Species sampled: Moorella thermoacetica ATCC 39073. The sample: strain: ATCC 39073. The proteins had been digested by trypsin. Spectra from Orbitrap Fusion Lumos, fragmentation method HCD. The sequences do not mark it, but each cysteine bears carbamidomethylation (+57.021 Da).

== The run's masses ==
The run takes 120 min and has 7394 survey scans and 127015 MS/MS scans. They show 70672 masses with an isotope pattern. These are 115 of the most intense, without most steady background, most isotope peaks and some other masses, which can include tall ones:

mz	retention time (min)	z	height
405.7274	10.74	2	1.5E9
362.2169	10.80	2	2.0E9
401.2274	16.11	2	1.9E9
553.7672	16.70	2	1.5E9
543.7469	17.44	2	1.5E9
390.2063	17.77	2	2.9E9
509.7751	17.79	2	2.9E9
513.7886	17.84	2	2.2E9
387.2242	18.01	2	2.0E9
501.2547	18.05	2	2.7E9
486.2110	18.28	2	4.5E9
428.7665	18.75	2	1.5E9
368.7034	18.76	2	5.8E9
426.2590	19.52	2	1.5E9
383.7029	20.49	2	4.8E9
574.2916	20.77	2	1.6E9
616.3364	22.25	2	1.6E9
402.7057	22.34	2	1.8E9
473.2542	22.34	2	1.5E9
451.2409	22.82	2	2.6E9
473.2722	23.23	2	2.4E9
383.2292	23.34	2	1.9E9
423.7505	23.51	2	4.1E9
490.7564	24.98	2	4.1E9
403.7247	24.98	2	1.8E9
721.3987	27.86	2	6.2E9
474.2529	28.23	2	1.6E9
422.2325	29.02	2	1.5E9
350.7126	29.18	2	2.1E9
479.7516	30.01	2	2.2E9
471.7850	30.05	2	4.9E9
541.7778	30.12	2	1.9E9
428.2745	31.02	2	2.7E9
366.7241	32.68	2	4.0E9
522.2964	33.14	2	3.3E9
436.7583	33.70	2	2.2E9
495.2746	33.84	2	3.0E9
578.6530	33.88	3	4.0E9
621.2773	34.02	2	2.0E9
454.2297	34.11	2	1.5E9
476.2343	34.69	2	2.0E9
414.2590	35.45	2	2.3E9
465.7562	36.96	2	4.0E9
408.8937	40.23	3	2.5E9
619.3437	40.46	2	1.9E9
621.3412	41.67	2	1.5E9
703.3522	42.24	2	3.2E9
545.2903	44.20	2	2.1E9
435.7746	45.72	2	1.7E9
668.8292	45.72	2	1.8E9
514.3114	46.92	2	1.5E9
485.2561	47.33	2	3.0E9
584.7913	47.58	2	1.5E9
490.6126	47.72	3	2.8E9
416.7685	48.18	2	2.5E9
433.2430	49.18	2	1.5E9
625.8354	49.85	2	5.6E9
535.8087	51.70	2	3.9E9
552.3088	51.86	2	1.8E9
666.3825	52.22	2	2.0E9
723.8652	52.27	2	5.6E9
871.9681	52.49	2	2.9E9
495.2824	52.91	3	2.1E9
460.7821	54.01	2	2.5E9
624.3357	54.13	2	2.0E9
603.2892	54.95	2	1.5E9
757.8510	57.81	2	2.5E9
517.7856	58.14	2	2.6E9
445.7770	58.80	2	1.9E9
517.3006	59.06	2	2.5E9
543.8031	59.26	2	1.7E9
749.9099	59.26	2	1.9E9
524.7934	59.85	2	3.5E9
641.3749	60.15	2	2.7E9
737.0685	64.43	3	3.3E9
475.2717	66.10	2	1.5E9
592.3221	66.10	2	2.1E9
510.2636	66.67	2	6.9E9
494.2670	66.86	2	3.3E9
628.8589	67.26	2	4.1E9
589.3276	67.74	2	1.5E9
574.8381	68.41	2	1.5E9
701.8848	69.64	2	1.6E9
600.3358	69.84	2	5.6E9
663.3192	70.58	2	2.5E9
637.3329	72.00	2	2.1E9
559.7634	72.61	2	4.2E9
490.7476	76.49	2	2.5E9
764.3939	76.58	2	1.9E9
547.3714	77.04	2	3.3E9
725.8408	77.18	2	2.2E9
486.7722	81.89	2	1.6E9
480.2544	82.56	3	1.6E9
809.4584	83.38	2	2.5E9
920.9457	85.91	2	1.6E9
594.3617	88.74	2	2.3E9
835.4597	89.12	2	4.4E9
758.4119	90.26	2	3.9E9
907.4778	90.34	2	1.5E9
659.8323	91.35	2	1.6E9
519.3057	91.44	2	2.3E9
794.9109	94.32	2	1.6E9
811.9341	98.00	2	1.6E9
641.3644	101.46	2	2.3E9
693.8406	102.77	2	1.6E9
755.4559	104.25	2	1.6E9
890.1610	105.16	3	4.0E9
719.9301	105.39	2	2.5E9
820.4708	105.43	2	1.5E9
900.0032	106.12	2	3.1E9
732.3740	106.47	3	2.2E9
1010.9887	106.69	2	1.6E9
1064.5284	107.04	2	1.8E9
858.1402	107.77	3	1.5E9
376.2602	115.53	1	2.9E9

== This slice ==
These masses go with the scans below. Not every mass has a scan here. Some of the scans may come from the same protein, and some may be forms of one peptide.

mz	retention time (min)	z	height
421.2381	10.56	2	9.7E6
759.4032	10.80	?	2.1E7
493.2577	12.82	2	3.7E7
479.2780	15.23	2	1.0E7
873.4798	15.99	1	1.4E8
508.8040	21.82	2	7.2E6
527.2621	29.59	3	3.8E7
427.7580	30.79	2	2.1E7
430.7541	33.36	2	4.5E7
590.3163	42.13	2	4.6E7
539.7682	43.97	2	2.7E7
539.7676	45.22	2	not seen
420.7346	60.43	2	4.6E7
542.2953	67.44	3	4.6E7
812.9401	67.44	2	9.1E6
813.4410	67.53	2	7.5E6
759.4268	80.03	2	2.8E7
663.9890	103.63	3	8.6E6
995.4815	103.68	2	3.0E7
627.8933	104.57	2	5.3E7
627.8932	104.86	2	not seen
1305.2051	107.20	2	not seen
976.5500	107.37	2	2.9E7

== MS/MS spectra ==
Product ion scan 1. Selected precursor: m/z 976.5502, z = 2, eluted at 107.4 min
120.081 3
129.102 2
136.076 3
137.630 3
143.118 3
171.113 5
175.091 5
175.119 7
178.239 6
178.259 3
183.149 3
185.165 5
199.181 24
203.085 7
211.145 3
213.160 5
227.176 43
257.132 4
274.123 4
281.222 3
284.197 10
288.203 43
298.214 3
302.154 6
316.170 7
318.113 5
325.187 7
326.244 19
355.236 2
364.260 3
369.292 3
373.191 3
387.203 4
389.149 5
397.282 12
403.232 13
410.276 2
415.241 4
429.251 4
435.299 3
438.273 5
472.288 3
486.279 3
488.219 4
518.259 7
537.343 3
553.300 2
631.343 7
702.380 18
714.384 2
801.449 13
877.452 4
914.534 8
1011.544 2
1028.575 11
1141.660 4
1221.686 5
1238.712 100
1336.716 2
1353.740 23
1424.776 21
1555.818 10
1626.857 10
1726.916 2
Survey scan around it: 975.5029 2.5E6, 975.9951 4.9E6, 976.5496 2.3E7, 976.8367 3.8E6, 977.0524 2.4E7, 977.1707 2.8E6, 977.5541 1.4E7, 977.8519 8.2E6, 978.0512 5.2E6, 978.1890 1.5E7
Best hit: LLVAMADPLNLVALDDLR (very high, 99%)
Assigned peaks: {"143.118": "int. VA-CO", "171.113": "int. VA", "175.091": "int. AM-CO", "175.119": "y1", "183.149": "int. PL-CO", "185.165": "int. LV-CO", "199.181": "a2", "203.085": "int. AM", "211.145": "int. PL", "213.160": "int. LV", "227.176": "b2", "274.123": "int. AMA", "284.197": "int. LVA", "288.203": "y2", "302.154": "int. VAM", "318.113": "int. MAD", "325.187": "int. PLN", "326.244": "b3", "373.191": "int. VAMA", "389.149": "int. AMAD", "397.282": "b4", "403.232": "y3", "415.241": "int. LVAM", "438.273": "int. PLNL", "518.259": "y4", "537.343": "int. PLNLV", "631.343": "y5", "702.380": "y6", "714.384": "b7", "801.449": "y7", "914.534": "y8", "1011.544": "y9-NH3", "1028.575": "y9", "1141.660": "y10", "1221.686": "y11-NH3", "1238.712": "y11", "1336.716": "y12-NH3", "1353.740": "y12", "1424.776": "y13", "1555.818": "y14", "1626.857": "y15"}

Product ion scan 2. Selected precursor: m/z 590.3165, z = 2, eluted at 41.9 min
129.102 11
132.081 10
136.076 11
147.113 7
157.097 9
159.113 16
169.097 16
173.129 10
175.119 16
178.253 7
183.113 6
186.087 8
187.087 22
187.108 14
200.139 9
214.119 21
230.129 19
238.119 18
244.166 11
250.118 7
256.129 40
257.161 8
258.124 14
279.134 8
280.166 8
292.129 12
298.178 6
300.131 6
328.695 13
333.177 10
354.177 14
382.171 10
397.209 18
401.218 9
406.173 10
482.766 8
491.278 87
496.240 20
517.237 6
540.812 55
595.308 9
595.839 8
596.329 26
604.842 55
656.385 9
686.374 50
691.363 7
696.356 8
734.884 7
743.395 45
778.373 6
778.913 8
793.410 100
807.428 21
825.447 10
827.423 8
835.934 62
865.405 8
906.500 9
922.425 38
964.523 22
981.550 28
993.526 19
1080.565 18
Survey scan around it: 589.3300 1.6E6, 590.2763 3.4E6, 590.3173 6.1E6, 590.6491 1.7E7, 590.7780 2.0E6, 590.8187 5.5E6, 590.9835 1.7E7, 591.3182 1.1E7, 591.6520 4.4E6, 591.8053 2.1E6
Best hit: VSSLPTVYGEK (very high, 99%)
Assigned peaks: {"129.102": "y1-H2O", "136.076": "imm Y", "147.113": "y1", "159.113": "a2", "169.097": "b2-H2O", "187.108": "b2", "256.129": "b3-H2O", "280.166": "int. SLP-H2O", "298.178": "int. SLP", "333.177": "y3", "397.209": "y7^2+", "496.240": "y4", "595.308": "y5", "696.356": "y6", "793.410": "y7", "906.500": "y8", "993.526": "y9", "1080.565": "y10"}
Probable co-eluting peptide: VGGANYQVPVEVRPER, charge 3, m/z 590.65; its peaks: b2 157.097, y1 175.119, b3 214.119, y3 401.218, y5 656.385, y8 981.550

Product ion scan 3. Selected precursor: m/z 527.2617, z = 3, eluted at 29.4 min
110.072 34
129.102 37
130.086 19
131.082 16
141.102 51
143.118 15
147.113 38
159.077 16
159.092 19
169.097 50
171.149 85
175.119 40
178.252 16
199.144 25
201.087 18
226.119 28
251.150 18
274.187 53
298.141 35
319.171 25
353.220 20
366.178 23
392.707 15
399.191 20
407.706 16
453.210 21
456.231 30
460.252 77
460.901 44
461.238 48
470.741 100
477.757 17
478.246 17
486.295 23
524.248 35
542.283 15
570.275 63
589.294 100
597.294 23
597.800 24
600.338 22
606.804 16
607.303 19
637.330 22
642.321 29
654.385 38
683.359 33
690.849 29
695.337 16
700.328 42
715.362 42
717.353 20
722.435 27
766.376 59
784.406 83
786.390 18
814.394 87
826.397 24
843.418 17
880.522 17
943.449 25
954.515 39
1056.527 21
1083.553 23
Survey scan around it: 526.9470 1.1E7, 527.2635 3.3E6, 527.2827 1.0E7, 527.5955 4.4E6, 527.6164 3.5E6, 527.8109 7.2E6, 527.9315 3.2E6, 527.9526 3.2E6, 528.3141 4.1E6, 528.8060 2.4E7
Best hit: ASDIHIEPQEGEVR (very high, 99%)
Assigned peaks: {"110.072": "imm H", "131.082": "a2", "159.077": "b2", "175.119": "y1", "274.187": "y2", "319.171": "b6^2+", "366.178": "int. DIH", "399.191": "y7-NH3^2+", "407.706": "y7^2+", "453.210": "int. SDIH", "460.252": "y4", "524.248": "b5", "589.294": "y5", "597.294": "y10^2+", "597.800": "y10^2+ M+1", "637.330": "b6", "700.328": "y6-NH3", "717.353": "y6", "766.376": "b7", "943.449": "y8", "1056.527": "y9"}
Probable co-eluting peptide: VVPAEEGITINHSGR, charge 3, m/z 526.95; its peaks: b2 199.144, y4 456.231, y5 570.275, y6 683.359, y7 784.406, y9 954.515, y10 1083.553

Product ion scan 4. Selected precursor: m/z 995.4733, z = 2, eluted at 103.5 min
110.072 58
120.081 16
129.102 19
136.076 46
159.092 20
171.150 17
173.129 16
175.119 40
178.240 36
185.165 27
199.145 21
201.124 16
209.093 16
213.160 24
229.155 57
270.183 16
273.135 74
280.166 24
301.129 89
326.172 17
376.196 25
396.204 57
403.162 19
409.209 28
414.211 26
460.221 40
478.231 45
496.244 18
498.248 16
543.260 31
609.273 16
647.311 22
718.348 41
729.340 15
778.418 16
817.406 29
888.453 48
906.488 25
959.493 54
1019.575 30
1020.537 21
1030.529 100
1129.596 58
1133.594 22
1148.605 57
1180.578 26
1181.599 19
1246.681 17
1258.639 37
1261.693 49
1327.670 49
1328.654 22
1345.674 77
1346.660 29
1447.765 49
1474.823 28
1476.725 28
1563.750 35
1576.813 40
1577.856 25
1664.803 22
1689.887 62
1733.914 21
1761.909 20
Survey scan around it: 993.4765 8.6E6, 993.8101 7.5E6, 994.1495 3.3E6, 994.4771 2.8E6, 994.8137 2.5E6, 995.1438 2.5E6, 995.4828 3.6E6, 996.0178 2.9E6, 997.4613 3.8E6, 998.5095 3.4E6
Best hit: EPVTSMSEVAAAVAAAESGGR (high, 90%)
Assigned peaks: {"175.119": "y1", "209.093": "b2-H2O", "326.172": "b3", "376.196": "y4", "409.209": "b4-H2O", "496.244": "b5-H2O", "647.311": "y7", "718.348": "y8", "888.453": "y10", "959.493": "y11", "1030.529": "y12", "1129.596": "y13", "1258.639": "y14", "1327.670": "y15-H2O", "1328.654": "y15-NH3", "1345.674": "y15", "1476.725": "y16", "1563.750": "y17", "1664.803": "y18"}

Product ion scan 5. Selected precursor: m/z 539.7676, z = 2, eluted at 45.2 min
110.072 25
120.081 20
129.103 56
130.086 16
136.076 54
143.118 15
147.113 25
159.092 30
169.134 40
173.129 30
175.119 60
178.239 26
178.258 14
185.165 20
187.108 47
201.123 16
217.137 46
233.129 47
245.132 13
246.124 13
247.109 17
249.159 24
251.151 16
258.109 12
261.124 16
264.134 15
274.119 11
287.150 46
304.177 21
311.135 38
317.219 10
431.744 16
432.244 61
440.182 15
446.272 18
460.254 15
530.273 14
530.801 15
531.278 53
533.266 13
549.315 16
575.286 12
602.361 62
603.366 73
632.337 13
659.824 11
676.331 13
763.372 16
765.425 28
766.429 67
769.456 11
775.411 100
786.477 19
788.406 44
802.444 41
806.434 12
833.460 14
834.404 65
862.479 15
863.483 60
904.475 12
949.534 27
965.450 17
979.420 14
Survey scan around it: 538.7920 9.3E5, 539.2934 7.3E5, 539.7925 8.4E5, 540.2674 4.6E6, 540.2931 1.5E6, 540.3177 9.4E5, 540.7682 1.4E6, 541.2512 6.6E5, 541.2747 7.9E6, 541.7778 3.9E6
Best hit: IMAGMDIAEK (high, 90%)
Assigned peaks: {"129.103": "y1-H2O", "130.086": "y1-NH3", "147.113": "y1", "217.137": "a2", "245.132": "b2", "763.372": "y7", "834.404": "y8", "965.450": "y9"}

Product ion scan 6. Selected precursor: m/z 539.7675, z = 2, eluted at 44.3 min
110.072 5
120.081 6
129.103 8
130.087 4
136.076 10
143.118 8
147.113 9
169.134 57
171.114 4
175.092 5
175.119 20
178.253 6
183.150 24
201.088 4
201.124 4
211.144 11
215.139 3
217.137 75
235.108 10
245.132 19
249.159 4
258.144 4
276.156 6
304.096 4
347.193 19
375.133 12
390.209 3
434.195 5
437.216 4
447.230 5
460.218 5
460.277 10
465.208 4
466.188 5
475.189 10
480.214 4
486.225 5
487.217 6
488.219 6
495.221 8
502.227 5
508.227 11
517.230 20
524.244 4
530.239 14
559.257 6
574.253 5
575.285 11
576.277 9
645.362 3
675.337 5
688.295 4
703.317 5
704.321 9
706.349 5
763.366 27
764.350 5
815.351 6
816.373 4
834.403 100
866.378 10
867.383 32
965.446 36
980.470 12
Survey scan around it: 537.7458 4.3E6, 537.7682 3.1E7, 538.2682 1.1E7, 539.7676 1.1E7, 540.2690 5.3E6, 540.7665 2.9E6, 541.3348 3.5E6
Same precursor as scan 5. Recurring here: that scan's b2, y1, y7, y8 and y9.
Best hit: IMAGMDIAEK (very high, 99%)
Assigned peaks: {"129.103": "y1-H2O", "130.087": "y1-NH3", "147.113": "y1", "201.088": "int. AE", "217.137": "a2", "245.132": "b2", "258.144": "y2-H2O", "276.156": "y2", "304.096": "int. GMD", "347.193": "y3", "375.133": "int. AGMD", "460.277": "y4", "486.225": "b5-H2O", "706.349": "y6", "763.366": "y7", "834.403": "y8", "965.446": "y9"}

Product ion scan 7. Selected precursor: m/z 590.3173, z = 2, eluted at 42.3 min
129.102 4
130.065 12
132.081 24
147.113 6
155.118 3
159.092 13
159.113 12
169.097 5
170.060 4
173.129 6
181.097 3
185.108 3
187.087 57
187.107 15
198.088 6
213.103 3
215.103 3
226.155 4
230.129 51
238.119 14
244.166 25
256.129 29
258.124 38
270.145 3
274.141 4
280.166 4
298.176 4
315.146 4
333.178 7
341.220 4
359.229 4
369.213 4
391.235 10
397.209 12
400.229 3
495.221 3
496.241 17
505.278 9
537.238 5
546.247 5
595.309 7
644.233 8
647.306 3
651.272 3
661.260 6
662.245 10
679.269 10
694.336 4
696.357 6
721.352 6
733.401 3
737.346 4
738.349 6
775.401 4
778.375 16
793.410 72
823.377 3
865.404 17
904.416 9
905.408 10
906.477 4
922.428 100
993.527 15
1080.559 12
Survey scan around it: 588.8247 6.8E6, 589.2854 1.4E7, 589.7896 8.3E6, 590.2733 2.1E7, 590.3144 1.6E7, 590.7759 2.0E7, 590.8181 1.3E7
Same precursor as scan 2 and at about the same time. Recurring here: scan 2's y3, y4, y5, y6, y7, y7^2+, y9 and y10.
Best hit: VSSLPTVYGEK (very high, 99%)
Assigned peaks: {"129.102": "y1-H2O", "147.113": "y1", "159.113": "a2", "169.097": "b2-H2O", "187.107": "b2", "256.129": "b3-H2O", "274.141": "b3", "280.166": "int. SLP-H2O", "298.176": "int. SLP", "333.178": "y3", "369.213": "b4-H2O", "397.209": "y7^2+", "496.241": "y4", "595.309": "y5", "647.306": "int. PTVYGE", "696.357": "y6", "775.401": "y7-H2O", "793.410": "y7", "993.527": "y9", "1080.559": "y10"}
Probable co-eluting peptide: AWGSGSENFPK, charge 2, m/z 590.27; its peaks: y2 244.166, b2 258.124, b3 315.146, y3 391.235, y4 505.278, y6 721.352, y7 778.375, y8 865.404, y9 922.428

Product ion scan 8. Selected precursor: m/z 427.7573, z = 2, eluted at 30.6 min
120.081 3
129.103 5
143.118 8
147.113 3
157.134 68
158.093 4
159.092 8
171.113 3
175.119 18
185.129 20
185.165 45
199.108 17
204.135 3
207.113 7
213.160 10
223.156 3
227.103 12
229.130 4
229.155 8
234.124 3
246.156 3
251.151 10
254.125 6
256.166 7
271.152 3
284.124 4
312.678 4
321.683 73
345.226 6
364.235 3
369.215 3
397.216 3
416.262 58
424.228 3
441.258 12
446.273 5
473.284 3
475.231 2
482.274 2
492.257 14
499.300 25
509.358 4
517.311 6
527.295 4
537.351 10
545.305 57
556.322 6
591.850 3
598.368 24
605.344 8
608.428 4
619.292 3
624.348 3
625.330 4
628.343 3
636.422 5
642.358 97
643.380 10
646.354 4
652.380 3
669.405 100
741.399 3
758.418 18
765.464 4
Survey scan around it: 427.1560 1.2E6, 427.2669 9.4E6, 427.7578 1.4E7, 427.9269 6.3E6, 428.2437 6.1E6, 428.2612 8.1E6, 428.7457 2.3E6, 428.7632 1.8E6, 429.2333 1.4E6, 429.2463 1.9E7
Best hit: LVPEGLAR (high, 90%)
Assigned peaks: {"143.118": "int. GL-CO", "157.134": "int. LA-CO", "158.093": "y1-NH3", "171.113": "int. GL", "175.119": "y1", "185.129": "int. LA", "185.165": "a2", "199.108": "int. PE-CO", "213.160": "b2", "227.103": "int. PE", "229.130": "y2-NH3", "246.156": "y2", "284.124": "int. PEG", "312.678": "y6-H2O^2+", "321.683": "y6^2+", "416.262": "y4", "527.295": "y5-H2O", "545.305": "y5", "624.348": "y6-H2O", "625.330": "y6-NH3", "642.358": "y6"}
Probable co-eluting peptide: VLRPAVEATGLR, charge 3, m/z 427.93; its peaks: y3 345.226, y4 446.273, y5 517.311, b5 537.351, b6 636.422, y6 646.354, b7 765.464

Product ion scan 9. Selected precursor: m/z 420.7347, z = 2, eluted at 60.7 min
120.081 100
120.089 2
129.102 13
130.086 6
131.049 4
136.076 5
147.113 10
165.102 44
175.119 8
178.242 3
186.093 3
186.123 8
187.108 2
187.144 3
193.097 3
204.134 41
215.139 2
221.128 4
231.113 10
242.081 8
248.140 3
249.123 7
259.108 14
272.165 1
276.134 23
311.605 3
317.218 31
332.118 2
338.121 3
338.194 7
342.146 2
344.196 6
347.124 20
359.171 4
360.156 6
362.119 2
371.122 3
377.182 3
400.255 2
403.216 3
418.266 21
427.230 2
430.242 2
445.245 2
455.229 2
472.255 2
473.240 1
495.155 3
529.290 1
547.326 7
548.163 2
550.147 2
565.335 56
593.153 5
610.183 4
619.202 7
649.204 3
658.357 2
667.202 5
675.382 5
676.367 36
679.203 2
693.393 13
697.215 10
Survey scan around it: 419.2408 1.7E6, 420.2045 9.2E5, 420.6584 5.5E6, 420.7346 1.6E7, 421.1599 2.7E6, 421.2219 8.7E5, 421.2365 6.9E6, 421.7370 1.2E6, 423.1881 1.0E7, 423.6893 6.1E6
Best hit: FQFTLGK (very high, 99%)
Assigned peaks: {"120.081": "imm F", "129.102": "y1-H2O", "130.086": "y1-NH3", "147.113": "y1", "186.123": "y2-H2O", "187.108": "y2-NH3", "187.144": "int. TL-CO", "204.134": "y2", "215.139": "int. TL", "221.128": "int. FT-CO", "231.113": "int. FT-H2O", "248.140": "a2", "249.123": "int. FT", "259.108": "b2-NH3", "276.134": "b2", "317.218": "y3", "338.194": "y6-H2O^2+", "359.171": "int. QFT-H2O", "377.182": "int. QFT", "400.255": "y4-H2O", "418.266": "y4", "547.326": "y5-H2O", "565.335": "y5", "675.382": "y6-H2O", "676.367": "y6-NH3", "693.393": "y6"}

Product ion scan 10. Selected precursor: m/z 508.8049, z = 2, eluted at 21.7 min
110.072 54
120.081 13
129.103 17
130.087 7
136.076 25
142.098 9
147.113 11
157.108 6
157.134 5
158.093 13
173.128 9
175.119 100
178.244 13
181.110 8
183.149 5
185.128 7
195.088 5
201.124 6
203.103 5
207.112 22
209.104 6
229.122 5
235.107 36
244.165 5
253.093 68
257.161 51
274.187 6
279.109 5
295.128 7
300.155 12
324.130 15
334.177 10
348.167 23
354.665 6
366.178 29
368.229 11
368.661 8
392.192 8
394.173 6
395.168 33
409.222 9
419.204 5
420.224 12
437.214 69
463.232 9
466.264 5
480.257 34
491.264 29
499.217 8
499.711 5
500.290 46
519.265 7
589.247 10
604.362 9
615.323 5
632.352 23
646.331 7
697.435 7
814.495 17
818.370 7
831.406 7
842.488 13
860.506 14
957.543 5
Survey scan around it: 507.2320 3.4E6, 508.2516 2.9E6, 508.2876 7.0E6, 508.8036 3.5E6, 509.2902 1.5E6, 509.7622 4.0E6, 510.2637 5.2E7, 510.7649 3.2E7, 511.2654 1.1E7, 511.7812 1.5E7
Best hit: RYQAIPIR (very high, 99%)
Assigned peaks: {"136.076": "imm Y", "157.108": "y1-H2O", "158.093": "y1-NH3", "175.119": "y1", "368.229": "y3-NH3", "500.290": "parent-NH3^2+", "519.265": "b4", "615.323": "b5-NH3", "632.352": "b5", "697.435": "y6", "814.495": "a7", "842.488": "b7", "860.506": "y7"}

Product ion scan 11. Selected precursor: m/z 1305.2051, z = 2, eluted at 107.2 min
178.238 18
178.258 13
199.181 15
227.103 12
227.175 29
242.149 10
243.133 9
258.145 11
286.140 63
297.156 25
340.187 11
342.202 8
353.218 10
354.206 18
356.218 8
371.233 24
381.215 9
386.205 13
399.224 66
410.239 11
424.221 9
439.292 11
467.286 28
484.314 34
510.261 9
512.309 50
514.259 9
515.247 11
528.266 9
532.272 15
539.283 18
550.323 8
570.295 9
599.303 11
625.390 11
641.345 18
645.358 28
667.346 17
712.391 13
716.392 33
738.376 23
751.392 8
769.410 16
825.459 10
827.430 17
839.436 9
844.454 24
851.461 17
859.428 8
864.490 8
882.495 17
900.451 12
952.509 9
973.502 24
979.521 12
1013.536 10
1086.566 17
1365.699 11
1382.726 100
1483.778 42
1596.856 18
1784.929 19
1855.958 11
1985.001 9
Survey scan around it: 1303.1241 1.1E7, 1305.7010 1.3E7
Best hit: LGDLLIEAGMLTPAQLEQALQEQK (high, 90%)
Assigned peaks: {"199.181": "int. LL-CO", "227.175": "int. LL", "242.149": "int. QL", "243.133": "int. IE", "258.145": "a3", "286.140": "b3", "297.156": "int. PAQ", "342.202": "int. DLL", "356.218": "int. LIE", "381.215": "b4-H2O", "386.205": "y3-H2O", "399.224": "b4", "410.239": "int. PAQL", "484.314": "a5", "512.309": "b5", "514.259": "y4-H2O", "515.247": "y4-NH3", "532.272": "y4", "539.283": "int. PAQLE", "625.390": "b6", "645.358": "y5", "716.392": "y6", "827.430": "y7-NH3", "844.454": "y7", "864.490": "b9-H2O", "882.495": "b9", "973.502": "y8", "1013.536": "b10", "1086.566": "y9", "1365.699": "y12-NH3", "1382.726": "y12", "1483.778": "y13", "1596.856": "y14", "1784.929": "y16", "1855.958": "y17", "1985.001": "y18"}

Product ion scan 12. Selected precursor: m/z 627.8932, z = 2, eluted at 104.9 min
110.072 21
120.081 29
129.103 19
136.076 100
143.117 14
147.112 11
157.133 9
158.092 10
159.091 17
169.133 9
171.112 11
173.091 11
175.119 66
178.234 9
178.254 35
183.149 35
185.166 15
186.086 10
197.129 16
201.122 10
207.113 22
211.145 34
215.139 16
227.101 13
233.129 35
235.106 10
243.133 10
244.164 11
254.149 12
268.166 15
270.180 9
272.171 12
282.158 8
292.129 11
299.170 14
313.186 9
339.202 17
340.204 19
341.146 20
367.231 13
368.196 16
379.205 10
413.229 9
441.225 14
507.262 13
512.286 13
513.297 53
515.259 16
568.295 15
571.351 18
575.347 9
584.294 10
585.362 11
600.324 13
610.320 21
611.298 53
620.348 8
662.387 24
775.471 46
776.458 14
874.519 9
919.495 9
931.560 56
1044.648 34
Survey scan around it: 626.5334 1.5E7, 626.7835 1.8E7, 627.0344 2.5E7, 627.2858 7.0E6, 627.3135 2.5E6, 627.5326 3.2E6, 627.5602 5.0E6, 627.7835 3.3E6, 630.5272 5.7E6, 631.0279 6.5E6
Best hit: LPLGVLSSLISR (very high, 99%)
Assigned peaks: {"158.092": "y1-NH3", "175.119": "y1", "183.149": "a2", "211.145": "b2", "268.166": "int. PLG", "270.180": "int. LGV", "571.351": "y11^2+", "575.347": "y5", "662.387": "y6", "775.471": "y7", "931.560": "y9", "1044.648": "y10"}

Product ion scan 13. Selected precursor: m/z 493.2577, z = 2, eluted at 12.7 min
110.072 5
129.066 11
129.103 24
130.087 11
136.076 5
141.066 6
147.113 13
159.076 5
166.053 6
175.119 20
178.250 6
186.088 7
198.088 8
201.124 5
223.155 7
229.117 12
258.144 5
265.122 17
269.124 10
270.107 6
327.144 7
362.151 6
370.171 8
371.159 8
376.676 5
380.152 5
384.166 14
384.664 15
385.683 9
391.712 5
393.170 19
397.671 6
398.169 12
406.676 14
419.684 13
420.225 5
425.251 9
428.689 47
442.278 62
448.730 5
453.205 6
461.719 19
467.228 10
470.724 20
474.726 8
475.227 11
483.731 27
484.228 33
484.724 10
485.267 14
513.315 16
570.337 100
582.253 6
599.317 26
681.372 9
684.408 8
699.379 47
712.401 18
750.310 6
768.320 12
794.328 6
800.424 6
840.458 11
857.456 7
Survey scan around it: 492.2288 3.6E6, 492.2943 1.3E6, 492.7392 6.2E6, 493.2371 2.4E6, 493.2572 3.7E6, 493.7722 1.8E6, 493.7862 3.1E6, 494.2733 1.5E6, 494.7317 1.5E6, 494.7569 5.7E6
Best hit: AGGTEGAPAVR (very high, 99%)
Assigned peaks: {"129.066": "b2", "175.119": "y1", "186.088": "b3", "269.124": "b4-H2O", "391.712": "y8-H2O^2+", "398.169": "b5-H2O", "420.225": "y9-H2O^2+", "425.251": "y4-NH3", "442.278": "y4", "448.730": "y10-H2O^2+", "513.315": "y5", "570.337": "y6", "681.372": "y7-H2O", "699.379": "y7", "800.424": "y8", "857.456": "y9"}

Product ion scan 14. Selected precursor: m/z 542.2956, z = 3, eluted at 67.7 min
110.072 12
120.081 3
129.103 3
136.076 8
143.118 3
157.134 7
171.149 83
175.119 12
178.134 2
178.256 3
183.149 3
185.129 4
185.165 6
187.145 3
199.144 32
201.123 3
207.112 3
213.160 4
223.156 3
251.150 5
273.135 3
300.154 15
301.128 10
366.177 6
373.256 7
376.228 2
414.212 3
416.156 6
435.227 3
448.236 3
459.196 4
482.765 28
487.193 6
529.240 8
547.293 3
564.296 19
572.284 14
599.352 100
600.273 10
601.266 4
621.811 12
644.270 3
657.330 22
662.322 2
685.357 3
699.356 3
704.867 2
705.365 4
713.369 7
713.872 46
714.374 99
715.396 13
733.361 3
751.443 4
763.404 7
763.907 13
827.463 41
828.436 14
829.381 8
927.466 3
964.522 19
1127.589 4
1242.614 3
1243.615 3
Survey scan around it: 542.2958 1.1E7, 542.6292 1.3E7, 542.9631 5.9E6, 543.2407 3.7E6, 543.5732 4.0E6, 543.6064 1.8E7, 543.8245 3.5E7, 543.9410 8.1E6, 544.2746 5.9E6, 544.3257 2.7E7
Best hit: VVLADYHLDPEVVR (very high, 99%)
Assigned peaks: {"110.072": "imm H", "136.076": "imm Y", "157.134": "int. LA-CO", "171.149": "a2", "175.119": "y1", "185.129": "int. LA", "185.165": "int. VL-CO", "199.144": "b2", "213.160": "int. VL", "223.156": "int. HL-CO", "251.150": "int. HL", "273.135": "int. YH-CO", "300.154": "int. LAD", "301.128": "int. YH", "366.177": "int. HLD", "373.256": "y3", "414.212": "int. YHL", "416.156": "int. DYH", "482.765": "y8^2+", "487.193": "int. ADYH", "529.240": "int. DYHL", "564.296": "y9^2+", "599.352": "y5", "621.811": "y10^2+", "657.330": "y11^2+", "704.867": "y12-H2O^2+", "705.365": "y12-H2O^2+ M+1", "713.872": "y12^2+", "714.374": "y6", "763.404": "y13^2+", "763.907": "y13^2+ M+1", "827.463": "y7", "964.522": "y8", "1127.589": "y9", "1242.614": "y10", "1243.615": "y10 M+1"}

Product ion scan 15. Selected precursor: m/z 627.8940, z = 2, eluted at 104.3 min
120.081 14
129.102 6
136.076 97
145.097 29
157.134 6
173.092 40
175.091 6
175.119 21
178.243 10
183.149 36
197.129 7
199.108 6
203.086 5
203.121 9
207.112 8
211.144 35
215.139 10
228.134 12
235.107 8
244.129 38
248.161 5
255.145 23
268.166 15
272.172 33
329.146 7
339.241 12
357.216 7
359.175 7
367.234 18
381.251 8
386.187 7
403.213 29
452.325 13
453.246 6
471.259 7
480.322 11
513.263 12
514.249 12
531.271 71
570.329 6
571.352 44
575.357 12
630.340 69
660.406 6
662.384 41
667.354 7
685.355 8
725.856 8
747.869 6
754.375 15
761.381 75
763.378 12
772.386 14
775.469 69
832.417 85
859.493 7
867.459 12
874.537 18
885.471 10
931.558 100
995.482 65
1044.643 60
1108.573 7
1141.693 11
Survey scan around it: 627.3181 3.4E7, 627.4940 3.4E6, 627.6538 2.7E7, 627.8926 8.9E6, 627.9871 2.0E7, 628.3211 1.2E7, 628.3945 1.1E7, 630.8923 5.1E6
Same precursor as scan 12. Recurring here: scan 12's b2, y1, y5, y6, y7, y9, y10 and y11^2+.
Best hit: LPLGVLSSLISR (very high, 99%)
Assigned peaks: {"175.119": "y1", "183.149": "a2", "211.144": "b2", "268.166": "int. PLG", "357.216": "int. GVLS", "367.234": "int. PLGV", "381.251": "b4", "452.325": "a5", "480.322": "b5", "571.352": "y11^2+", "575.357": "y5", "662.384": "y6", "775.469": "y7", "874.537": "y8", "931.558": "y9", "1044.643": "y10", "1141.693": "y11"}

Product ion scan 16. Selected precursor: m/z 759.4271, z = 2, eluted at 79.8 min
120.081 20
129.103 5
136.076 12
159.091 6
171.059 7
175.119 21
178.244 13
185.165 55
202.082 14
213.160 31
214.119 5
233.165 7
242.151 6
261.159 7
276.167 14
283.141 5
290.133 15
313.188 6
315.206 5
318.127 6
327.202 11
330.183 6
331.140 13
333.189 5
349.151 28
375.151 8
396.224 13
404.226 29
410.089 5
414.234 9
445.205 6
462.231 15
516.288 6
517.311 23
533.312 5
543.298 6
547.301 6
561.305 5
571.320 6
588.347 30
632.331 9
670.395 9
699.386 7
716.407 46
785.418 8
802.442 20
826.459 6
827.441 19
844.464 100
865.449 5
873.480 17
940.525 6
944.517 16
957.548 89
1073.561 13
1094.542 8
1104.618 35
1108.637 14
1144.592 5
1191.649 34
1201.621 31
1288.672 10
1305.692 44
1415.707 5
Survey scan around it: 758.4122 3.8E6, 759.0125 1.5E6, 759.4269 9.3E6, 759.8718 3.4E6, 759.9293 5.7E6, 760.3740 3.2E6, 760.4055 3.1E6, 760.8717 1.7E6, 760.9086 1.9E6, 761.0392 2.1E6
Best hit: LVNSFIQQAIQTR (very high, 99%)
Assigned peaks: {"120.081": "imm F", "175.119": "y1", "185.165": "a2", "202.082": "int. NS", "213.160": "b2", "214.119": "int. VN", "233.165": "int. FI-CO", "242.151": "int. IQ", "261.159": "int. FI", "276.167": "y2", "313.188": "int. QAI", "327.202": "b3", "331.140": "int. NSF-H2O", "349.151": "int. NSF", "396.224": "b4-H2O", "404.226": "y3", "414.234": "b4", "517.311": "y4", "533.312": "a5", "543.298": "b5-H2O", "561.305": "b5", "571.320": "y5-NH3", "588.347": "y5", "716.407": "y6", "785.418": "b7-NH3", "802.442": "b7", "826.459": "y7-H2O", "827.441": "y7-NH3", "844.464": "y7", "940.525": "y8-NH3", "957.548": "y8", "1104.618": "y9", "1191.649": "y10", "1288.672": "y11-NH3", "1305.692": "y11"}
Probable co-eluting peptide: MWGAEAAGLGLETGR, charge 2, m/z 759.87; its peaks: b2 318.127, y3 333.189, b3 375.151, y4 462.231, y9 873.480, y10 944.517, y11 1073.561, y12 1144.592, y13 1201.621

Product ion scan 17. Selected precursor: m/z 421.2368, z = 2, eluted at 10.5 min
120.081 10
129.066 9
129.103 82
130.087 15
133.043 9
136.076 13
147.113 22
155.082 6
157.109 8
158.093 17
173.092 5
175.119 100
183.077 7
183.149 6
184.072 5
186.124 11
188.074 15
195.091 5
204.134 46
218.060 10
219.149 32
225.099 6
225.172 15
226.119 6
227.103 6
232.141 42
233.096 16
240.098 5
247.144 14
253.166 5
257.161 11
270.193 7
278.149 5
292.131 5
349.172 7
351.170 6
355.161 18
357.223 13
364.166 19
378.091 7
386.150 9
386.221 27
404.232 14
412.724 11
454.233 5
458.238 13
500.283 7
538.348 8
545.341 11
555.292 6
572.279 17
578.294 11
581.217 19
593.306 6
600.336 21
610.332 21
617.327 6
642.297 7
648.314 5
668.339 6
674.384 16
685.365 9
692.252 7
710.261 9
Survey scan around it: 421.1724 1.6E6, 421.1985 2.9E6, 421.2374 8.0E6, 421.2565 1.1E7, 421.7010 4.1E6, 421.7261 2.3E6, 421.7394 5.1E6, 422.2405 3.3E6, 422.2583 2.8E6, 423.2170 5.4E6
Best hit: RLPQDGR (very high, 98%)
Assigned peaks: {"157.109": "y1-H2O", "158.093": "y1-NH3", "175.119": "y1", "232.141": "y2", "253.166": "b2-NH3", "270.193": "b2", "412.724": "parent-NH3^2+", "454.233": "int. LPQD", "572.279": "y5", "593.306": "b5-NH3", "610.332": "b5", "668.339": "y6-NH3", "685.365": "y6"}

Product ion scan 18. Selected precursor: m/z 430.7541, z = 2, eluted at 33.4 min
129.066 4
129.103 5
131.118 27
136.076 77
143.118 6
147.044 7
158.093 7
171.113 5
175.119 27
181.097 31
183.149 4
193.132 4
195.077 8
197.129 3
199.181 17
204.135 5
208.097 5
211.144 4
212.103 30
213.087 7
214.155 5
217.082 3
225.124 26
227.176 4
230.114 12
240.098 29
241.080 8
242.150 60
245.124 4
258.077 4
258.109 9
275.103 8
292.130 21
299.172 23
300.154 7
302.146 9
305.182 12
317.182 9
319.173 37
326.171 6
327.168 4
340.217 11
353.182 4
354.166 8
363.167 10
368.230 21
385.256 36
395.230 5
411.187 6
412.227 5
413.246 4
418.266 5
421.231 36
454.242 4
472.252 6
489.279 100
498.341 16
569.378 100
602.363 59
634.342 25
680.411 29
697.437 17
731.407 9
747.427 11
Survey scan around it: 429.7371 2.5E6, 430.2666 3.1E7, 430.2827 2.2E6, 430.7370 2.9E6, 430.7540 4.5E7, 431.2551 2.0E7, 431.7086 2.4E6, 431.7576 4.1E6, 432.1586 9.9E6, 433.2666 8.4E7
Relative to scan 10, this peptide measures about 156.10 Da lighter. Recurring here: scan 10's y1 and y6. Shifted by that mass: scan 10's b4 to 363.167 (b3 here).
Best hit: YQAIPIR (very high, 99%)
Assigned peaks: {"136.076": "imm Y", "158.093": "y1-NH3", "175.119": "y1", "275.103": "b2-NH3", "292.130": "b2", "363.167": "b3", "368.230": "y3-NH3", "385.256": "y3", "498.341": "y4", "569.378": "y5", "680.411": "y6-NH3", "697.437": "y6"}

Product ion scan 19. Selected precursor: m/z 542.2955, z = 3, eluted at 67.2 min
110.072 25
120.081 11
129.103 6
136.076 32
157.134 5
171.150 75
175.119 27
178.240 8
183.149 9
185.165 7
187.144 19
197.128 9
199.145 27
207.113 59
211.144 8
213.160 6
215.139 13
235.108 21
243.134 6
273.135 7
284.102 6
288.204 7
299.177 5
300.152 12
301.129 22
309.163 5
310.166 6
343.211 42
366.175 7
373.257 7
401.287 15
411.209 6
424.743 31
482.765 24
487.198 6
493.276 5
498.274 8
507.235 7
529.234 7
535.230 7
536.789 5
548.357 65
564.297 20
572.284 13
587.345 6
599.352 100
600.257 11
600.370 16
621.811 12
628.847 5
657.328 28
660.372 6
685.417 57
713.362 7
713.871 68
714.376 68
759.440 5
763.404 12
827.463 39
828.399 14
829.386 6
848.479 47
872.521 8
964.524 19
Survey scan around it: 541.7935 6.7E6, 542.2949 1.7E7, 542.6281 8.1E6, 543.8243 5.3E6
The same precursor as scan 14 and at about the same time. Recurring here: that scan's y7, y8, y8^2+, y9^2+, y10^2+, y11^2+, y12^2+ and y13^2+.
Best hit: VVLADYHLDPEVVR (very high, 99%)
Assigned peaks: {"110.072": "imm H", "136.076": "imm Y", "171.150": "a2", "175.119": "y1", "185.165": "int. VL-CO", "199.145": "b2", "213.160": "int. VL", "273.135": "int. YH-CO", "301.129": "int. YH", "366.175": "int. HLD", "373.257": "y3", "482.765": "y8^2+", "487.198": "int. ADYH", "564.297": "y9^2+", "599.352": "y5", "621.811": "y10^2+", "657.328": "y11^2+", "713.871": "y12^2+", "714.376": "y6", "763.404": "y13^2+", "827.463": "y7", "964.524": "y8"}

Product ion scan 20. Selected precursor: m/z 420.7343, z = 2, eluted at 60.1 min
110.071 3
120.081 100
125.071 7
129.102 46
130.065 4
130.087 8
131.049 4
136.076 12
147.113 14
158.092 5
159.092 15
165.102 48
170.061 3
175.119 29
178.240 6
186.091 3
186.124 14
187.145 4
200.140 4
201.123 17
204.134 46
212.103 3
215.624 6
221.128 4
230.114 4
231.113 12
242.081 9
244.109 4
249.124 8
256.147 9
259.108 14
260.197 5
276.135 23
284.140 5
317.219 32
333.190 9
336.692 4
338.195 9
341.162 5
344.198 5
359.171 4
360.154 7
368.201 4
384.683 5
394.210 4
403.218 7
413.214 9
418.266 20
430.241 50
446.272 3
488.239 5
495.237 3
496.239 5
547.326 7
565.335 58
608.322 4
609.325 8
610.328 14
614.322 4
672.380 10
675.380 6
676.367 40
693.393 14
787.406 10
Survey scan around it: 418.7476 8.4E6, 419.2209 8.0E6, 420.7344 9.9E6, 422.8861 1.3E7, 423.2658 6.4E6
Same precursor as scan 9. The peaks in common include that scan's b2, y1, y2, y3, y4, y5 and y6.
Best hit: FQFTLGK (very high, 99%)
Assigned peaks: {"120.081": "imm F", "129.102": "y1-H2O", "130.087": "y1-NH3", "147.113": "y1", "186.124": "y2-H2O", "201.123": "y4-NH3^2+", "204.134": "y2", "221.128": "int. FT-CO", "231.113": "int. FT-H2O", "249.124": "int. FT", "259.108": "b2-NH3", "276.135": "b2", "317.219": "y3", "338.195": "y6-H2O^2+", "418.266": "y4", "547.326": "y5-H2O", "565.335": "y5", "675.380": "y6-H2O", "676.367": "y6-NH3", "693.393": "y6"}

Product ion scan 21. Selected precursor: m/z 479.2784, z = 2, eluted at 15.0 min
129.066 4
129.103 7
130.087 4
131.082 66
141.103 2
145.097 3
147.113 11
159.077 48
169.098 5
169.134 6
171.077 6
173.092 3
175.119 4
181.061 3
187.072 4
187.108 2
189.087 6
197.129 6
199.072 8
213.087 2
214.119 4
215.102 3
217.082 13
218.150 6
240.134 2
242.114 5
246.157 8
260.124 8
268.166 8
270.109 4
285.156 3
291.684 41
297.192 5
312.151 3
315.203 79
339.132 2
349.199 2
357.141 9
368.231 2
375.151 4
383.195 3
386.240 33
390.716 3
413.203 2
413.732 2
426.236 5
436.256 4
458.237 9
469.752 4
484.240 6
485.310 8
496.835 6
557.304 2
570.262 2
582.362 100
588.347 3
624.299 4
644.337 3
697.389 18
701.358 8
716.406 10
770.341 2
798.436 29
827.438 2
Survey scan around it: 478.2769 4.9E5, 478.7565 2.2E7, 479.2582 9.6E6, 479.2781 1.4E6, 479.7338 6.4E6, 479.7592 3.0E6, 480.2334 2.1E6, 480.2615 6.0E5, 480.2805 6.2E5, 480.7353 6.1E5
Best hit: IQQAIQTR (very low, 30%)
Assigned peaks: {"175.119": "y1", "413.732": "y7-H2O^2+", "588.347": "y5", "716.406": "y6", "827.438": "y7-NH3"}

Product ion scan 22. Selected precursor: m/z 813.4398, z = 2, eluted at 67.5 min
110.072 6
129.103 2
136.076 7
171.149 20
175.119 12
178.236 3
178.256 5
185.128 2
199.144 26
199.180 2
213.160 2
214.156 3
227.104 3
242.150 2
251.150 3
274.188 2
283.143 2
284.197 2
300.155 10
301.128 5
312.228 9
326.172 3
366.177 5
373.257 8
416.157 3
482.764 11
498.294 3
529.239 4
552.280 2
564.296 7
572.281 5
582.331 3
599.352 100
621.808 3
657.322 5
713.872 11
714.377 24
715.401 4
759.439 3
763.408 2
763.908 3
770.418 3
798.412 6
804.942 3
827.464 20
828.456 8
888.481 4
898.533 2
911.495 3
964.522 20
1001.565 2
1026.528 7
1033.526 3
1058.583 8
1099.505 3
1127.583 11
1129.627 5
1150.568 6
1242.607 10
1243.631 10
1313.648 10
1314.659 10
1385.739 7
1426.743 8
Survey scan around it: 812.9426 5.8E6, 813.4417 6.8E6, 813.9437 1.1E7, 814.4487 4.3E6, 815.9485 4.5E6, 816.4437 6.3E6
Best hit: VVLADYHLDPEVVR picked at isotope +1 (very high, 99%)
Assigned peaks: {"110.072": "imm H", "136.076": "imm Y", "171.149": "a2", "175.119": "y1", "185.128": "int. LA", "199.144": "b2", "213.160": "int. VL", "227.104": "int. PE", "251.150": "int. HL", "274.188": "y2", "284.197": "int. VLA", "300.155": "int. LAD", "301.128": "int. YH", "312.228": "b3", "326.172": "int. LDP", "366.177": "int. HLD", "373.257": "y3", "416.157": "int. DYH", "482.764": "y8^2+", "498.294": "b5", "529.239": "int. DYHL", "564.296": "y9^2+", "582.331": "y5-NH3", "599.352": "y5", "621.808": "y10^2+", "657.322": "y11^2+", "713.872": "y12^2+", "714.377": "y6", "763.408": "y13^2+", "763.908": "y13^2+ M+1", "770.418": "a7", "798.412": "b7", "827.464": "y7", "911.495": "b8", "964.522": "y8", "1026.528": "b9", "1127.583": "y9", "1242.607": "y10", "1313.648": "y11", "1314.659": "y11 M+1", "1426.743": "y12"}

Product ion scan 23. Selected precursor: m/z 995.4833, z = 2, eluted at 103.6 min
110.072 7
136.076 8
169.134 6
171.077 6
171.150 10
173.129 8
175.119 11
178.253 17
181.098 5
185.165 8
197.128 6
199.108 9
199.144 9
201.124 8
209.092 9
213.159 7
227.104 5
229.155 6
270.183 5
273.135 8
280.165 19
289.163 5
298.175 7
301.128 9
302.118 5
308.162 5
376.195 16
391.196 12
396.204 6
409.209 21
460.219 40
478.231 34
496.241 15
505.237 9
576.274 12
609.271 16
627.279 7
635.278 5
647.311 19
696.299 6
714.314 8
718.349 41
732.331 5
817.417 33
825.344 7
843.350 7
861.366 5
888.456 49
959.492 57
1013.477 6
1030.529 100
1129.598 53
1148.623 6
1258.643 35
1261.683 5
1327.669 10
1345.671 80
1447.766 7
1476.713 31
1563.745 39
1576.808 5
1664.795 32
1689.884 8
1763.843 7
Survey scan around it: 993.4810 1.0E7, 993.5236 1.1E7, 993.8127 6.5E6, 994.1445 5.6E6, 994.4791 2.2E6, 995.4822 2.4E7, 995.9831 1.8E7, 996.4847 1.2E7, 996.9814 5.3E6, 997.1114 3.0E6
Same precursor as scan 4 and at about the same time. The peaks in common include that scan's y11, y12, y13, y14, y15, y16, y17 and y18.
Best hit: EPVTSMSEVAAAVAAAESGGR (very high, 99%)
Assigned peaks: {"169.134": "int. PV-CO", "173.129": "int. VT-CO", "175.119": "y1", "197.128": "int. PV", "199.108": "a2", "201.124": "int. VT", "209.092": "b2-H2O", "227.104": "b2", "289.163": "y3", "298.175": "a3", "308.162": "b3-H2O", "376.195": "y4", "409.209": "b4-H2O", "496.241": "b5-H2O", "505.237": "y5", "576.274": "y6", "627.279": "b6-H2O", "647.311": "y7", "714.314": "b7-H2O", "718.349": "y8", "732.331": "b7", "817.417": "y9", "843.350": "b8-H2O", "861.366": "b8", "888.456": "y10", "959.492": "y11", "1030.529": "y12", "1129.598": "y13", "1258.643": "y14", "1327.669": "y15-H2O", "1345.671": "y15", "1476.713": "y16", "1563.745": "y17", "1664.795": "y18"}

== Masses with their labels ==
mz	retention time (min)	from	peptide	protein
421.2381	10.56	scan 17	RLPQDGR	Type II secretion system protein E (GspE) (Q2RI76)
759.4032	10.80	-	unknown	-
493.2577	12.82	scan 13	AGGTEGAPAVR	Type II secretion system protein E (GspE) (Q2RI76)
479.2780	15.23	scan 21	IQQAIQTR (only a guess)	Type II secretion system protein E (GspE) (Q2RI76), if the peptide is right
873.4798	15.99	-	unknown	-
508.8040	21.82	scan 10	RYQAIPIR	Type II secretion system protein E (GspE) (Q2RI76)
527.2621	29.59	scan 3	ASDIHIEPQEGEVR	Type II secretion system protein E (GspE) (Q2RI76)
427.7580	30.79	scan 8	LVPEGLAR	Type II secretion system protein E (GspE) (Q2RI76)
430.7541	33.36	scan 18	YQAIPIR	Type II secretion system protein E (GspE) (Q2RI76)
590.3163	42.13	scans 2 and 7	VSSLPTVYGEK	Type II secretion system protein E (GspE) (Q2RI76)
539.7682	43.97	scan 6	IMAGMDIAEK	Type II secretion system protein E (GspE) (Q2RI76)
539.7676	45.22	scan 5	IMAGMDIAEK	Type II secretion system protein E (GspE) (Q2RI76)
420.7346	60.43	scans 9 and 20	FQFTLGK	Type II secretion system protein E (GspE) (Q2RI76)
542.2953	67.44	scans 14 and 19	VVLADYHLDPEVVR	Type II secretion system protein E (GspE) (Q2RI76)
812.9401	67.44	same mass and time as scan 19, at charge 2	VVLADYHLDPEVVR	Type II secretion system protein E (GspE) (Q2RI76)
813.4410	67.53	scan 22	VVLADYHLDPEVVR picked at isotope +1	Type II secretion system protein E (GspE) (Q2RI76)
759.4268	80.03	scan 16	LVNSFIQQAIQTR	Type II secretion system protein E (GspE) (Q2RI76)
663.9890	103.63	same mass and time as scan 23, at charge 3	EPVTSMSEVAAAVAAAESGGR	Type II secretion system protein E (GspE) (Q2RI76)
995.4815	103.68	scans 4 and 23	EPVTSMSEVAAAVAAAESGGR	Type II secretion system protein E (GspE) (Q2RI76)
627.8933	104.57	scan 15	LPLGVLSSLISR	Type II secretion system protein E (GspE) (Q2RI76)
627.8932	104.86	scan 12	LPLGVLSSLISR	Type II secretion system protein E (GspE) (Q2RI76)
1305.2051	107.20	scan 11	LGDLLIEAGMLTPAQLEQALQEQK	Type II secretion system protein E (GspE) (Q2RI76)
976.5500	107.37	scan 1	LLVAMADPLNLVALDDLR	Type II secretion system protein E (GspE) (Q2RI76)

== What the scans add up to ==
- Scans 1, 2, 3, 4, 5, 6, 7, 8, 9, 10, 11, 12, 13, 14, 15, 16, 17, 18, 19, 20, 22 and 23: 15 peptides of Type II secretion system protein E (GspE) (Moth_1554, Q2RI76). These scans cover residues 7-30, 64-93, 99-116, 144-202, 217-228, 231-254 and 261-271 of its 553 residues. Scan 21 may belong here too.